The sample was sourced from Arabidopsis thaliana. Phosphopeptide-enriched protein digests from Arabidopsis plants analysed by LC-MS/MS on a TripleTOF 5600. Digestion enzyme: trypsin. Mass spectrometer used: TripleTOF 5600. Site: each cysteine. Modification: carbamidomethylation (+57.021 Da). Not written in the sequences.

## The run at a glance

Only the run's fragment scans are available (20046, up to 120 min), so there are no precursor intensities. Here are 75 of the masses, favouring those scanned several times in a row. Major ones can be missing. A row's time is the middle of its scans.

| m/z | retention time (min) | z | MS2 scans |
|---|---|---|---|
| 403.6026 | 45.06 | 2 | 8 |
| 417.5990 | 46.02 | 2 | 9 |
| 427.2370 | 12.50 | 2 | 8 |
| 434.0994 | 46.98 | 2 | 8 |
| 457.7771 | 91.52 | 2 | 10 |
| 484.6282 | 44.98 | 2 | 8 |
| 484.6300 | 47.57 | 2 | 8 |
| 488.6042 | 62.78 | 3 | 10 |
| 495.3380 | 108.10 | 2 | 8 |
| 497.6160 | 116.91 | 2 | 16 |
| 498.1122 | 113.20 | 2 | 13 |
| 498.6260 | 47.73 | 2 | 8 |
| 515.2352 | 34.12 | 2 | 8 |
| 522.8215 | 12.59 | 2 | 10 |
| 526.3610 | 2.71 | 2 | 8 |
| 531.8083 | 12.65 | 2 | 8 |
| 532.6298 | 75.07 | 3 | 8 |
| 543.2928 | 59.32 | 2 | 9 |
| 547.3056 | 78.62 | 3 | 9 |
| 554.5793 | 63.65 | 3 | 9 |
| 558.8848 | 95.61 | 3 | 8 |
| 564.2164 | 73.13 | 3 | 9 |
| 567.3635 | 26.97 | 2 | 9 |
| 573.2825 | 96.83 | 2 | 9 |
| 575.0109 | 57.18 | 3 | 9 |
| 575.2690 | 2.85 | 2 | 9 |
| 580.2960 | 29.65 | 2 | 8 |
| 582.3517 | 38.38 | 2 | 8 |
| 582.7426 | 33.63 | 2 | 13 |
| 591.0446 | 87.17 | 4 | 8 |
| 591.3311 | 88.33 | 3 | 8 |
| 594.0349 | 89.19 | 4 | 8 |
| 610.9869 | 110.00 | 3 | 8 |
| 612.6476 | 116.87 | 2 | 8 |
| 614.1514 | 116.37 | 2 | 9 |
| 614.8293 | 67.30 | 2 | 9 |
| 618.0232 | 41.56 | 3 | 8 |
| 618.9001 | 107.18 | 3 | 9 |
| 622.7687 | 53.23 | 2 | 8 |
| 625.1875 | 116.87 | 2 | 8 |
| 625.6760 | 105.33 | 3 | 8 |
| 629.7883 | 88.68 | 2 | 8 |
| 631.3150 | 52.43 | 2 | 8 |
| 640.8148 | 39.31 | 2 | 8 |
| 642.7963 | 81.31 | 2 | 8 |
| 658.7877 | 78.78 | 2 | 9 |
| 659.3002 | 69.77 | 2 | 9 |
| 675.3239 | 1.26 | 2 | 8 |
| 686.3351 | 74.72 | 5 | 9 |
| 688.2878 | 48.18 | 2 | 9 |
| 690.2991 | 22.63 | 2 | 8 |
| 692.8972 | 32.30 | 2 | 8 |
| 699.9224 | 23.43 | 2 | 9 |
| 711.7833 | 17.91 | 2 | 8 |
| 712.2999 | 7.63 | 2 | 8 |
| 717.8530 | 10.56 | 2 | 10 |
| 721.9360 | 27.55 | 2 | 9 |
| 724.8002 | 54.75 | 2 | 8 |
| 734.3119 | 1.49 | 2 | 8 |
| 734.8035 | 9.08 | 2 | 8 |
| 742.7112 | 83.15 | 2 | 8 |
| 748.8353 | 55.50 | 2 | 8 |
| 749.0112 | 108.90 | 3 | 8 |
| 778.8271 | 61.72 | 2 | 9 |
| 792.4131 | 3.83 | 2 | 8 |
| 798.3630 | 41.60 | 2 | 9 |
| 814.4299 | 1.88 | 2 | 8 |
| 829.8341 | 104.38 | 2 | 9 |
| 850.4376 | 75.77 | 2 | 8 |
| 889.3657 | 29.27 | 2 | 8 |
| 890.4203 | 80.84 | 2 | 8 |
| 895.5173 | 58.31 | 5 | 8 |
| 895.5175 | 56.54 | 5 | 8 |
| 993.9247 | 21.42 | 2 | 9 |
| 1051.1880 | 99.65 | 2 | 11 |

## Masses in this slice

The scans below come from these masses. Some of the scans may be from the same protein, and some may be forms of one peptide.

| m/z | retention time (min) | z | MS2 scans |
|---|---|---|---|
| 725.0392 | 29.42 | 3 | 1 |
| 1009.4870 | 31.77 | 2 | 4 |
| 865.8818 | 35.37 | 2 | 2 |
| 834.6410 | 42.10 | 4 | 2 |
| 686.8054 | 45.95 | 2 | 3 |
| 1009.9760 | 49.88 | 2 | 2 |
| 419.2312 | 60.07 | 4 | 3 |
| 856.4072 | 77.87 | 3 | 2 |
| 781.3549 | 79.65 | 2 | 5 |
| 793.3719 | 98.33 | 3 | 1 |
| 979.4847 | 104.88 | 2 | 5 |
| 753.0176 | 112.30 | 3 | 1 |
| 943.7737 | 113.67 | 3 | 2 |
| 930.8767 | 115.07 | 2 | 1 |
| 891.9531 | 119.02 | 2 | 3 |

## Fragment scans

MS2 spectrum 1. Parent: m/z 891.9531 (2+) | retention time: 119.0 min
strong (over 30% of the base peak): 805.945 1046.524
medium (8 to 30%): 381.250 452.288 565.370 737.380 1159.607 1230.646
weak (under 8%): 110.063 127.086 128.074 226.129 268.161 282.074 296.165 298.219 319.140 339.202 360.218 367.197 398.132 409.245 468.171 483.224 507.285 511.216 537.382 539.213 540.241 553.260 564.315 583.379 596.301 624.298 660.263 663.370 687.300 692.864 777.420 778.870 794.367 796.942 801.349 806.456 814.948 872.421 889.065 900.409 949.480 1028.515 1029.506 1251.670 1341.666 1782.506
Rank 1: VRNHEGVDTVTNSNLK (less likely, 25%)
Marked peaks: b4 = 507.285 | b11-NH3^2 = 596.301

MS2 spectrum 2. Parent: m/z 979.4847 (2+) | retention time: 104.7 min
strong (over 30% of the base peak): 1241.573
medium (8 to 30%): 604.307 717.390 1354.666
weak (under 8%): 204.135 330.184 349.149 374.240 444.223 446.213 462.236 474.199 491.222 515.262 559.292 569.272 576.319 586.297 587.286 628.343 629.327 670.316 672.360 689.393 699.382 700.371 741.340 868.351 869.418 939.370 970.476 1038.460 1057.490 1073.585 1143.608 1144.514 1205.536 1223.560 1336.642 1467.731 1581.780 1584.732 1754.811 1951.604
Rank 1: unassigned

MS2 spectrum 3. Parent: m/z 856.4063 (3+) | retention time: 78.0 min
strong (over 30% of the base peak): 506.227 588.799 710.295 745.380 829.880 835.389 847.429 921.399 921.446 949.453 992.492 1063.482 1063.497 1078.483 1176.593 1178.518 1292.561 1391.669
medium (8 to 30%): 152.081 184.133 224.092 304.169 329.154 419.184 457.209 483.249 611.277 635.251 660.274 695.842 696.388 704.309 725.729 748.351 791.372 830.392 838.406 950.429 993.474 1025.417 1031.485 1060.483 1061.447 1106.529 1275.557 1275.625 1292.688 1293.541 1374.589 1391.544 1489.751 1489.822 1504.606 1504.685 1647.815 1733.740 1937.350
Rank 1: RLS[+79.9663]PGSSVGAAIVDVENSLESDER (about even, 55%) / RLSPGSS[+79.9663]VGAAIVDVENSLESDER (less likely, 20%) / RLSPGS[+79.9663]SVGAAIVDVENSLESDER (less likely, 15%)
Marked peaks (top candidate): y3 = 419.184 | y4 = 506.227 | b12^2 = 588.799 | y5 = 635.251 | b6-H2O = 660.274 | b14^2 = 695.842 | b15-H3PO4^2 = 696.388 | b15^2 = 745.380 | y6 = 748.351 | y7 = 835.389 | b20^2 = 1031.485 | y9-NH3 = 1061.447 | b11 = 1063.497 | y9 = 1078.483 | b12 = 1176.593 | y11-NH3 = 1275.557 | b13 = 1275.625 | y11 = 1292.561 | b14-H3PO4 = 1292.688 | y12-NH3 = 1374.589 | b15 = 1489.751 | y13 = 1504.685

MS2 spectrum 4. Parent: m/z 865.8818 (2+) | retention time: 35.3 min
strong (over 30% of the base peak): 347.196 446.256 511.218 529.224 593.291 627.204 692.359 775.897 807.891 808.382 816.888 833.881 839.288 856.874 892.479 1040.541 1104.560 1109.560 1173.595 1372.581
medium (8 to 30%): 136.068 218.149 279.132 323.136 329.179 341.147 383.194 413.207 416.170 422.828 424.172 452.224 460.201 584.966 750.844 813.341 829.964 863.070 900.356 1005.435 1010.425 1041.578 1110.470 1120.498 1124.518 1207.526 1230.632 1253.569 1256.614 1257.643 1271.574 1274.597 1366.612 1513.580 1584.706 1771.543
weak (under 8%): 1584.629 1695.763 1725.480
Rank 1: DDKTS[+79.9663]PDSIVM[+15.9949]VEAK (almost certain, 99%)
Marked peaks: y2 = 218.149 | y3-H2O = 329.179 | b3-H2O = 341.147 | y3 = 347.196 | y4 = 446.256 | b4 = 460.201 | b5-H3PO4 = 529.224 | y5 = 593.291 | b5 = 627.204 | y6 = 692.359 | y13^2 = 750.844 | y14^2 = 808.382 | parent-H3PO4^2 = 816.888 | parent-CH4SO^2 = 833.881 | b7 = 839.288 | parent-H2O^2 = 856.874 | y8 = 892.479 | y10 = 1104.560 | y11-H3PO4 = 1173.595 | y11-H2O = 1253.569 | y11 = 1271.574 | y12 = 1372.581 | b14 = 1584.629

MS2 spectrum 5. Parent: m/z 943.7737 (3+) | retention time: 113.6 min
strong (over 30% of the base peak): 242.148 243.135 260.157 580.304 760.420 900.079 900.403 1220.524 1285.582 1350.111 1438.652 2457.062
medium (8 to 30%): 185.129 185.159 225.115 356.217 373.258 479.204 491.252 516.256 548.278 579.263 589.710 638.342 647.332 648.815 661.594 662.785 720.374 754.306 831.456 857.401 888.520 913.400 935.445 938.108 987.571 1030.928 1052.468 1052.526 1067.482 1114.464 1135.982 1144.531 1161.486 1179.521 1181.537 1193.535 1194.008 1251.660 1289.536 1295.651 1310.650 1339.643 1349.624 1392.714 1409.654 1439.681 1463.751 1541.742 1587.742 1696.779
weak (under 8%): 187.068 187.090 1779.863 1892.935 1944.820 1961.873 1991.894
Rank 1: LVSPNS[+79.9663]PGSNQQTGSSSSQHPDLALQL (about even, 55%) / LVS[+79.9663]PNSPGSNQQTGSSSSQHPDLALQL (less likely, 30%)
Marked peaks (top candidate): LA internal = 185.129 | y2-H2O = 242.148 | y2-NH3 = 243.135 | y2 = 260.157 | y3-NH3 = 356.217 | b6-H3PO4 = 580.304 | y14^2 = 720.374 | b10-H3PO4 = 935.445 | parent-NH3^3 = 938.108 | b20^2 = 1030.928 | b23-H3PO4^2 = 1144.531 | b11 = 1161.486 | b23^2 = 1193.535 | b24-NH3^2 = 1220.524 | b25^2 = 1285.582 | b12 = 1289.536 | y12 = 1295.651 | b26^2 = 1349.624 | y26-NH3^2 = 1350.111 | y17-NH3 = 1779.863 | y18-H2O = 1892.935 | b24 = 2457.062
Another precursor seems to contribute: DAVTHLTDAQEWAGGGSM[+15.9949]VGALVGSTQR/3 at m/z 944.12, with y4 = 491.252 | y5 = 548.278 | b11 = 1181.537 | b13 = 1438.652

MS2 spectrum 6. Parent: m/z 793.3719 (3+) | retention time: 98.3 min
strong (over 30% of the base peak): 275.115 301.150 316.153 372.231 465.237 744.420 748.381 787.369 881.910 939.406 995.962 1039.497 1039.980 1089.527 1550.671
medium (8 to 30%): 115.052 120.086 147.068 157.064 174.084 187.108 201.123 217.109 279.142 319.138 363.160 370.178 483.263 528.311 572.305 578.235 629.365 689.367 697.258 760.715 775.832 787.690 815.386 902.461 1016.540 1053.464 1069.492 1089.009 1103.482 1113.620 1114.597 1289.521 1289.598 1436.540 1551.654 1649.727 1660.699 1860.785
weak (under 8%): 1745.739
Rank 1: NSVSLDIVNFGEDDDEEKPQK (almost certain, 99%)
Marked peaks: a2 = 174.084 | SV internal = 187.108 | SL internal = 201.123 | b3 = 301.150 | NFG internal = 319.138 | b4-H2O = 370.178 | y3 = 372.231 | b5-H2O = 483.263 | y5 = 629.365 | y13^2 = 775.832 | parent-H2O^3 = 787.369 | parent-NH3^3 = 787.690 | y15^2 = 881.910 | y16^2 = 939.406 | y17^2 = 995.962 | y18^2 = 1039.497 | y19^2 = 1089.009 | y9 = 1103.482 | y13 = 1550.671 | y14 = 1649.727 | b17-H2O = 1860.785

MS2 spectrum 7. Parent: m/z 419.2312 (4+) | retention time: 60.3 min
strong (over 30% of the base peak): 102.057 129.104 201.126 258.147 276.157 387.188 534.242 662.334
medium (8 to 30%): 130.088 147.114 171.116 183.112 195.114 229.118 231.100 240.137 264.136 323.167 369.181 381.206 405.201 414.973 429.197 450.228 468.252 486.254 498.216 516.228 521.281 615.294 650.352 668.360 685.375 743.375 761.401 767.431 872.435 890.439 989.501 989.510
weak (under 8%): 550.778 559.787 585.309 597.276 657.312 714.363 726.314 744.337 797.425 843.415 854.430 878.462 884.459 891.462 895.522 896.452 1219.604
Rank 1: KKPTTEVEVKEEEK (almost certain, 99%)
Marked peaks: b2^2 = 129.104 | y1-NH3 = 130.088 | y1 = 147.114 | EV internal = 229.118 | TE internal = 231.100 | y2-H2O = 258.147 | y2 = 276.157 | y6^2 = 381.206 | y3-H2O = 387.188 | y3 = 405.201 | parent-NH3^4 = 414.973 | PTTE internal = 429.197 | y8-H2O^2 = 486.254 | y4-H2O = 516.228 | y4 = 534.242 | y9-H2O^2 = 550.778 | y9^2 = 559.787 | PTTEVE internal = 657.312 | y5 = 662.334 | b6-NH3 = 668.360 | b6 = 685.375 | y6 = 761.401 | b7-NH3 = 767.431 | y7-H2O = 872.435 | y7 = 890.439 | y8 = 989.510 | y10 = 1219.604

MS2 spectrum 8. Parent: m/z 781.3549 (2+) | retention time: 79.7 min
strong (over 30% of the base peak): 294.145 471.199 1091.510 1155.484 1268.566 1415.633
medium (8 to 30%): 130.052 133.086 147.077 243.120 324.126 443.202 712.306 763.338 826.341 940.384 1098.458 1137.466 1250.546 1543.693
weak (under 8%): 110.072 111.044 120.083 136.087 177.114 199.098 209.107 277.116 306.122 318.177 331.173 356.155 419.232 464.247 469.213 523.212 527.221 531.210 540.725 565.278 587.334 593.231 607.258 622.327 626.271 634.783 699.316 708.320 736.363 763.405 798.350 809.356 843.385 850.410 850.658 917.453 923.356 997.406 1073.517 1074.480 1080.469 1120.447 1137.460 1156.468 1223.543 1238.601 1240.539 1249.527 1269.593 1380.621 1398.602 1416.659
Rank 1: HADFPGSNNGTGLFQ (almost certain, 99%)
Marked peaks: imm. H = 110.072 | imm. F = 120.083 | y1-NH3 = 130.052 | y1 = 147.077 | b2 = 209.107 | y2-NH3 = 277.116 | y2 = 294.145 | b3-H2O = 306.122 | b3 = 324.126 | PGSN internal = 356.155 | TGLF internal = 419.232 | a4 = 443.202 | y4 = 464.247 | b4 = 471.199 | PGSNNG internal = 527.221 | b11-H2O^2 = 540.725 | b6-H2O = 607.258 | y6 = 622.327 | b13-NH3^2 = 626.271 | b13^2 = 634.783 | b14-H2O^2 = 699.316 | b14^2 = 708.320 | b7 = 712.306 | y7 = 736.363 | a8 = 798.350 | b8 = 826.341 | y8 = 850.410 | b9-NH3 = 923.356 | b9 = 940.384 | b10 = 997.406 | y11-H2O = 1073.517 | y11-NH3 = 1074.480 | b11-H2O = 1080.469 | y11 = 1091.510 | b11 = 1098.458 | b12-H2O = 1137.466 | b12 = 1155.484 | y12 = 1238.601 | b13-H2O = 1250.546 | b13 = 1268.566 | b14-NH3 = 1398.602 | b14 = 1415.633

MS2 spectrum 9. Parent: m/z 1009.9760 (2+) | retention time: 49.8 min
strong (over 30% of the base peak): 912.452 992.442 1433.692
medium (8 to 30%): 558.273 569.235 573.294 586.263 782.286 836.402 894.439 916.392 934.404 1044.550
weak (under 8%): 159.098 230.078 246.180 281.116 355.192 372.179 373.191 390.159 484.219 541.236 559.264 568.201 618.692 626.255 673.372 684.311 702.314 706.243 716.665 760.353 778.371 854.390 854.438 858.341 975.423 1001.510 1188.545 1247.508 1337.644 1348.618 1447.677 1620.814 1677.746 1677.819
Rank 1: NN[+0.9840]LGWPYEPFQVPDDVK (about even, 45%) / N[+0.9840]NLGWPYEPFQVPDDVK (less likely, 5%)
Marked peaks (top candidate): b2 = 230.078 | y2 = 246.180 | PFQ internal = 373.191 | a5 = 558.273 | b5-NH3 = 569.235 | y5 = 573.294 | b5 = 586.263 | b8 = 975.423 | y9 = 1044.550 | y12 = 1433.692

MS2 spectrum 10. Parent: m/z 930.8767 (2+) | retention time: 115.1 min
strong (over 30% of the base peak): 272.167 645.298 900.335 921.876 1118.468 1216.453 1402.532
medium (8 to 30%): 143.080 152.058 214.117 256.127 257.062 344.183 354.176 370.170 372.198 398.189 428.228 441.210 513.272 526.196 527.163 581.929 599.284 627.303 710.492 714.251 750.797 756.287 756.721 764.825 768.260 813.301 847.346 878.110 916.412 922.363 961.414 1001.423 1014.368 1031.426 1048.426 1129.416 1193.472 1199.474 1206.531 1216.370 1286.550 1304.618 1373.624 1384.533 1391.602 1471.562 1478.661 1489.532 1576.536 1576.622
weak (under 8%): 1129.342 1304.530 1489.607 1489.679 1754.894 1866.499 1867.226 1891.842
Rank 1: AAAASSWSDNSGTESS[+79.9663]PR (highly likely, 95%) / AAAASSWSDNSGTES[+79.9663]SPR (less likely, 5%)
Marked peaks (top candidate): b2 = 143.080 | b3 = 214.117 | y2 = 272.167 | b5-H2O = 354.176 | y4-H3PO4 = 428.228 | b6-H2O = 441.210 | y4 = 526.196 | b7 = 645.298 | y6 = 756.287 | y7 = 813.301 | b9 = 847.346 | y8 = 900.335 | y9-H3PO4 = 916.412 | parent-H2O^2 = 921.876 | parent-NH3^2 = 922.363 | b10 = 961.414 | y9 = 1014.368 | b11-NH3 = 1031.426 | b11 = 1048.426 | y11-H3PO4 = 1118.468 | y10 = 1129.416 | y11 = 1216.453 | y12-H3PO4 = 1304.530 | y12-H2O = 1384.533 | y13-H3PO4 = 1391.602 | y12 = 1402.532 | y13-H2O = 1471.562 | y13 = 1489.532 | y14 = 1576.622

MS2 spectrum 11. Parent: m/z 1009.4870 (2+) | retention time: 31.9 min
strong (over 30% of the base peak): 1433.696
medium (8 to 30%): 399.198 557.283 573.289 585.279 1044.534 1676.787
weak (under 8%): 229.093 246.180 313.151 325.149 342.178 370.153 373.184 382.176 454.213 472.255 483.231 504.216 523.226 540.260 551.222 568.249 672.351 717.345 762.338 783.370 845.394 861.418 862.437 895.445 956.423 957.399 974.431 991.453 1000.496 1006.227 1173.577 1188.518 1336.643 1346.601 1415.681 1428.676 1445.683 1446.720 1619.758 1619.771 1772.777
Rank 1: NNLGWPYEPFQVPDDVK (almost certain, 99%)
Marked peaks: b2 = 229.093 | y2 = 246.180 | b3-NH3 = 325.149 | b3 = 342.178 | PFQ internal = 373.184 | b4-NH3 = 382.176 | b4 = 399.198 | PFQV internal = 472.255 | a5 = 557.283 | b5-NH3 = 568.249 | y5 = 573.289 | b5 = 585.279 | y6 = 672.351 | y12^2 = 717.345 | b7 = 845.394 | y15^2 = 895.445 | b8-H2O = 956.423 | b8-NH3 = 957.399 | b8 = 974.431 | parent-H2O^2 = 1000.496 | y9 = 1044.534 | y10 = 1173.577 | y11 = 1336.643 | b11 = 1346.601 | y12-H2O = 1415.681 | b12-NH3 = 1428.676 | y12 = 1433.696 | b12 = 1445.683 | y13 = 1619.771 | y14 = 1676.787 | b15 = 1772.777

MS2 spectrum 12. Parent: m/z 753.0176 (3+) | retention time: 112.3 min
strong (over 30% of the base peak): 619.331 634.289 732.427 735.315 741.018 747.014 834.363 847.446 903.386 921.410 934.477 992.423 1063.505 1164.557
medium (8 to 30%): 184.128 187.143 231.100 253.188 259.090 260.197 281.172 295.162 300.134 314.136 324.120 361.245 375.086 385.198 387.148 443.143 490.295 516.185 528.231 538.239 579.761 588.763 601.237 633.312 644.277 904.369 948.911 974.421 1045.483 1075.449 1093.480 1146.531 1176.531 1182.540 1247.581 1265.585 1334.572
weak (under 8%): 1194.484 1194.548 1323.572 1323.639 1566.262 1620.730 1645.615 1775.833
Rank 1: KGDFADEASATTESDIEETLK (almost certain, 99%)
Marked peaks: TE internal = 231.100 | y2 = 260.197 | y3 = 361.245 | y4 = 490.295 | b11-H2O^2 = 538.239 | b12-H2O^2 = 588.763 | y5 = 619.331 | y11^2 = 633.312 | b6 = 634.289 | y6 = 732.427 | parent-H2O^3 = 747.014 | b8 = 834.363 | y7 = 847.446 | b9-H2O = 903.386 | b9-NH3 = 904.369 | b9 = 921.410 | y8 = 934.477 | b18^2 = 948.911 | b10-H2O = 974.421 | b10 = 992.423 | y9 = 1063.505 | b11-H2O = 1075.449 | b11 = 1093.480 | y10-H2O = 1146.531 | y10 = 1164.557 | b12-H2O = 1176.531 | b12 = 1194.548 | y11-H2O = 1247.581 | b13 = 1323.572 | b16-H2O = 1620.730

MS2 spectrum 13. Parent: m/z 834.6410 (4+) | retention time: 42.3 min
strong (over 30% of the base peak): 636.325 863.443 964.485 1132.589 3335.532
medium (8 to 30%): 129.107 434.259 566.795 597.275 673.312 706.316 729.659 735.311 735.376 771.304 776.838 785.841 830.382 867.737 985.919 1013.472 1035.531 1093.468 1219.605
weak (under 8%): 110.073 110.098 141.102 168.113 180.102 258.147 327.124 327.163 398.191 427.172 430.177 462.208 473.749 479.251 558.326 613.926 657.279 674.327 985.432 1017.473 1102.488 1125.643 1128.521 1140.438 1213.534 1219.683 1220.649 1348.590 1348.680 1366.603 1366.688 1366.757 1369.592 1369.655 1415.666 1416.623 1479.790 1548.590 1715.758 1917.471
Rank 1: KTDGSTT[+79.9663]PAYAHGQHHSIFSPATGAVSDSSLK (less likely, 30%) / KTDGS[+79.9663]TTPAYAHGQHHSIFSPATGAVSDSSLK (less likely, 25%) / KT[+79.9663]DGSTTPAYAHGQHHSIFSPATGAVSDSSLK (less likely, 15%) / KTDGST[+79.9663]TPAYAHGQHHSIFSPATGAVSDSSLK (less likely, 10%)
Marked peaks (top candidate): imm. H = 110.073 | AVS internal = 258.147 | b3-H2O = 327.163 | y4 = 434.259 | y10-H2O^2 = 473.749 | y12^2 = 566.795 | PAYAHG internal = 597.275 | y6 = 636.325 | b18^3 = 657.279 | b7-H3PO4 = 673.312 | b19^3 = 706.316 | b20^3 = 735.311 | y7 = 735.376 | b7 = 771.304 | parent-NH3^4 = 830.382 | y9 = 863.443 | b25^3 = 867.737 | y10 = 964.485 | b18^2 = 985.432 | y11 = 1035.531 | b20-H2O^2 = 1093.468 | b20^2 = 1102.488 | y12 = 1132.589 | y13 = 1219.605 | y14-H2O = 1348.680 | y14 = 1366.688 | y27-NH3^2 = 1415.666 | y15 = 1479.790 | parent = 3335.532

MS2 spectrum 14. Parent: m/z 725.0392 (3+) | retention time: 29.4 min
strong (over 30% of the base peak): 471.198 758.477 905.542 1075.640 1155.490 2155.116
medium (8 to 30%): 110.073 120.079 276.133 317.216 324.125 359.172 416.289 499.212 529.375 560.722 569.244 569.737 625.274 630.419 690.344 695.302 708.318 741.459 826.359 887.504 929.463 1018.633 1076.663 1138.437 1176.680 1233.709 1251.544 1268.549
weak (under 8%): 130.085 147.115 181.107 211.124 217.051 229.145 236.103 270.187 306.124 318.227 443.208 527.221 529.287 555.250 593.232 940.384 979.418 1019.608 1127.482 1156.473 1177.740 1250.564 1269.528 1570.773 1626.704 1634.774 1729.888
Relative to scan 8, this peptide measures about 611.40 Da heavier. Recurring here: scan 8's b3, b4, b8, b9, b12, b13 and b14^2. Shifted by that mass: scan 8's y1 to 758.477 (y7 here), y2 to 905.542 (y8 here), y4 to 1075.640 (y10 here), y6 to 1233.709 (y12 here).
Rank 1: HADFPGSNNGTGLFQTIVGLK (almost certain, 99%)
Marked peaks: imm. H = 110.073 | imm. F = 120.079 | y1-NH3 = 130.085 | y1 = 147.115 | a2 = 181.107 | b4^2 = 236.103 | FQ internal = 276.133 | b3-H2O = 306.124 | y3 = 317.216 | b3 = 324.125 | y4 = 416.289 | b4 = 471.198 | b10^2 = 499.212 | PGSNNG internal = 527.221 | y5 = 529.375 | b12-H2O^2 = 569.244 | b12-NH3^2 = 569.737 | b6 = 625.274 | y6 = 630.419 | b14^2 = 708.318 | y7-NH3 = 741.459 | y7 = 758.477 | b8 = 826.359 | y8 = 905.542 | b9 = 940.384 | b10-H2O = 979.418 | y9 = 1018.633 | y10 = 1075.640 | a12 = 1127.482 | b12-NH3 = 1138.437 | b12 = 1155.490 | y11 = 1176.680 | y12 = 1233.709 | b13-H2O = 1250.564 | b13-NH3 = 1251.544 | b13 = 1268.549 | b16-H2O = 1626.704

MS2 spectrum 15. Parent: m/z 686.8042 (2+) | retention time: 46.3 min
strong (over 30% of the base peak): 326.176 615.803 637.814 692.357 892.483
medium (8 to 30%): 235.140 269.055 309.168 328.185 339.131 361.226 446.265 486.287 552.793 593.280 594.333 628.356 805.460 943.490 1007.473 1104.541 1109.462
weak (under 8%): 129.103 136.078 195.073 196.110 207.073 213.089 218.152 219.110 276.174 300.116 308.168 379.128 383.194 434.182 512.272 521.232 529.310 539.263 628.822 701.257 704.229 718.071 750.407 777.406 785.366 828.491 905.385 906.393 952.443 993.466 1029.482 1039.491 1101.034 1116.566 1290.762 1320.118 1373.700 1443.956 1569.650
Relative to scan 4, the neutral mass is about 358.16 Da lighter. Shared peaks include that scan's y2, y4, y6, y8 and y10. Moved by the same mass: that scan's b5 to 269.055 (b2 here).
Rank 1: TS[+79.9663]PDSIVM[+15.9949]VEAK (highly likely, 85%) / T[+79.9663]SPDSIVM[+15.9949]VEAK (less likely, 15%)
Marked peaks (top candidate): y1-H2O = 129.103 | y2 = 218.152 | b2 = 269.055 | y4 = 446.265 | PDSIV internal = 512.272 | y10^2 = 552.793 | parent-H3PO4^2 = 637.814 | y6 = 692.357 | y7 = 805.460 | y8-CH4SO = 828.491 | y8 = 892.483 | y10 = 1104.541

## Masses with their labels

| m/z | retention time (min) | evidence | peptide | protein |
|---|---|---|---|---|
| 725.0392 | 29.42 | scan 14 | HADFPGSNNGTGLFQTIVGLK | At1g32060 |
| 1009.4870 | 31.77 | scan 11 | NNLGWPYEPFQVPDDVK | TKL-1 |
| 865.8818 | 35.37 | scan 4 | DDKTS[+79.9663]PDSIVM[+15.9949]VEAK | Similarity to heat shock protein (Q9FND5) |
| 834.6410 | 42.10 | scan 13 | KTDGSTT[+79.9663]PAYAHGQHHSIFSPATGAVSDSSLK (only a guess) | PCK1, if the peptide is right |
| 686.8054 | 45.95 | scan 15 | TS[+79.9663]PDSIVM[+15.9949]VEAK (site uncertain) | Similarity to heat shock protein (Q9FND5) |
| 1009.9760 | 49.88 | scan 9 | NN[+0.9840]LGWPYEPFQVPDDVK (only a guess) | TKL-1, if the peptide is right |
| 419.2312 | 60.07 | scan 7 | KKPTTEVEVKEEEK | ERD14 |
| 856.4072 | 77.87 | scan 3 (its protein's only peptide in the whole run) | RLS[+79.9663]PGSSVGAAIVDVENSLESDER (site uncertain) | XRN3 (rests on one peptide) |
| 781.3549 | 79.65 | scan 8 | HADFPGSNNGTGLFQ | At1g32060 |
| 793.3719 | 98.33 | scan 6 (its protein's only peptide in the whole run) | NSVSLDIVNFGEDDDEEKPQK | RPN10 (rests on one peptide) |
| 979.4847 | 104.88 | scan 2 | unlabelled | - |
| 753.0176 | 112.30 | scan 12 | KGDFADEASATTESDIEETLK | PPC2 |
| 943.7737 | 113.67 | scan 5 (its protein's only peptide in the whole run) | LVSPNS[+79.9663]PGSNQQTGSSSSQHPDLALQL (site uncertain) | At1g20670 (Q9LM88) (rests on one peptide) |
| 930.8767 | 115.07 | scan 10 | AAAASSWSDNSGTESS[+79.9663]PR (site uncertain) | DRP2B |
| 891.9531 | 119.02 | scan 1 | VRNHEGVDTVTNSNLK (only a guess) | - |

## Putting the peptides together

- Scans 4 and 15: 2 peptides of Similarity to heat shock protein (Q9FND5). These scans cover residues 2848-2862 of its 2910 residues.
- Scans 8 and 14: 2 peptides of Phosphoribulokinase, chloroplastic (At1g32060, P25697). These scans cover residues 354-374 of its 395 residues.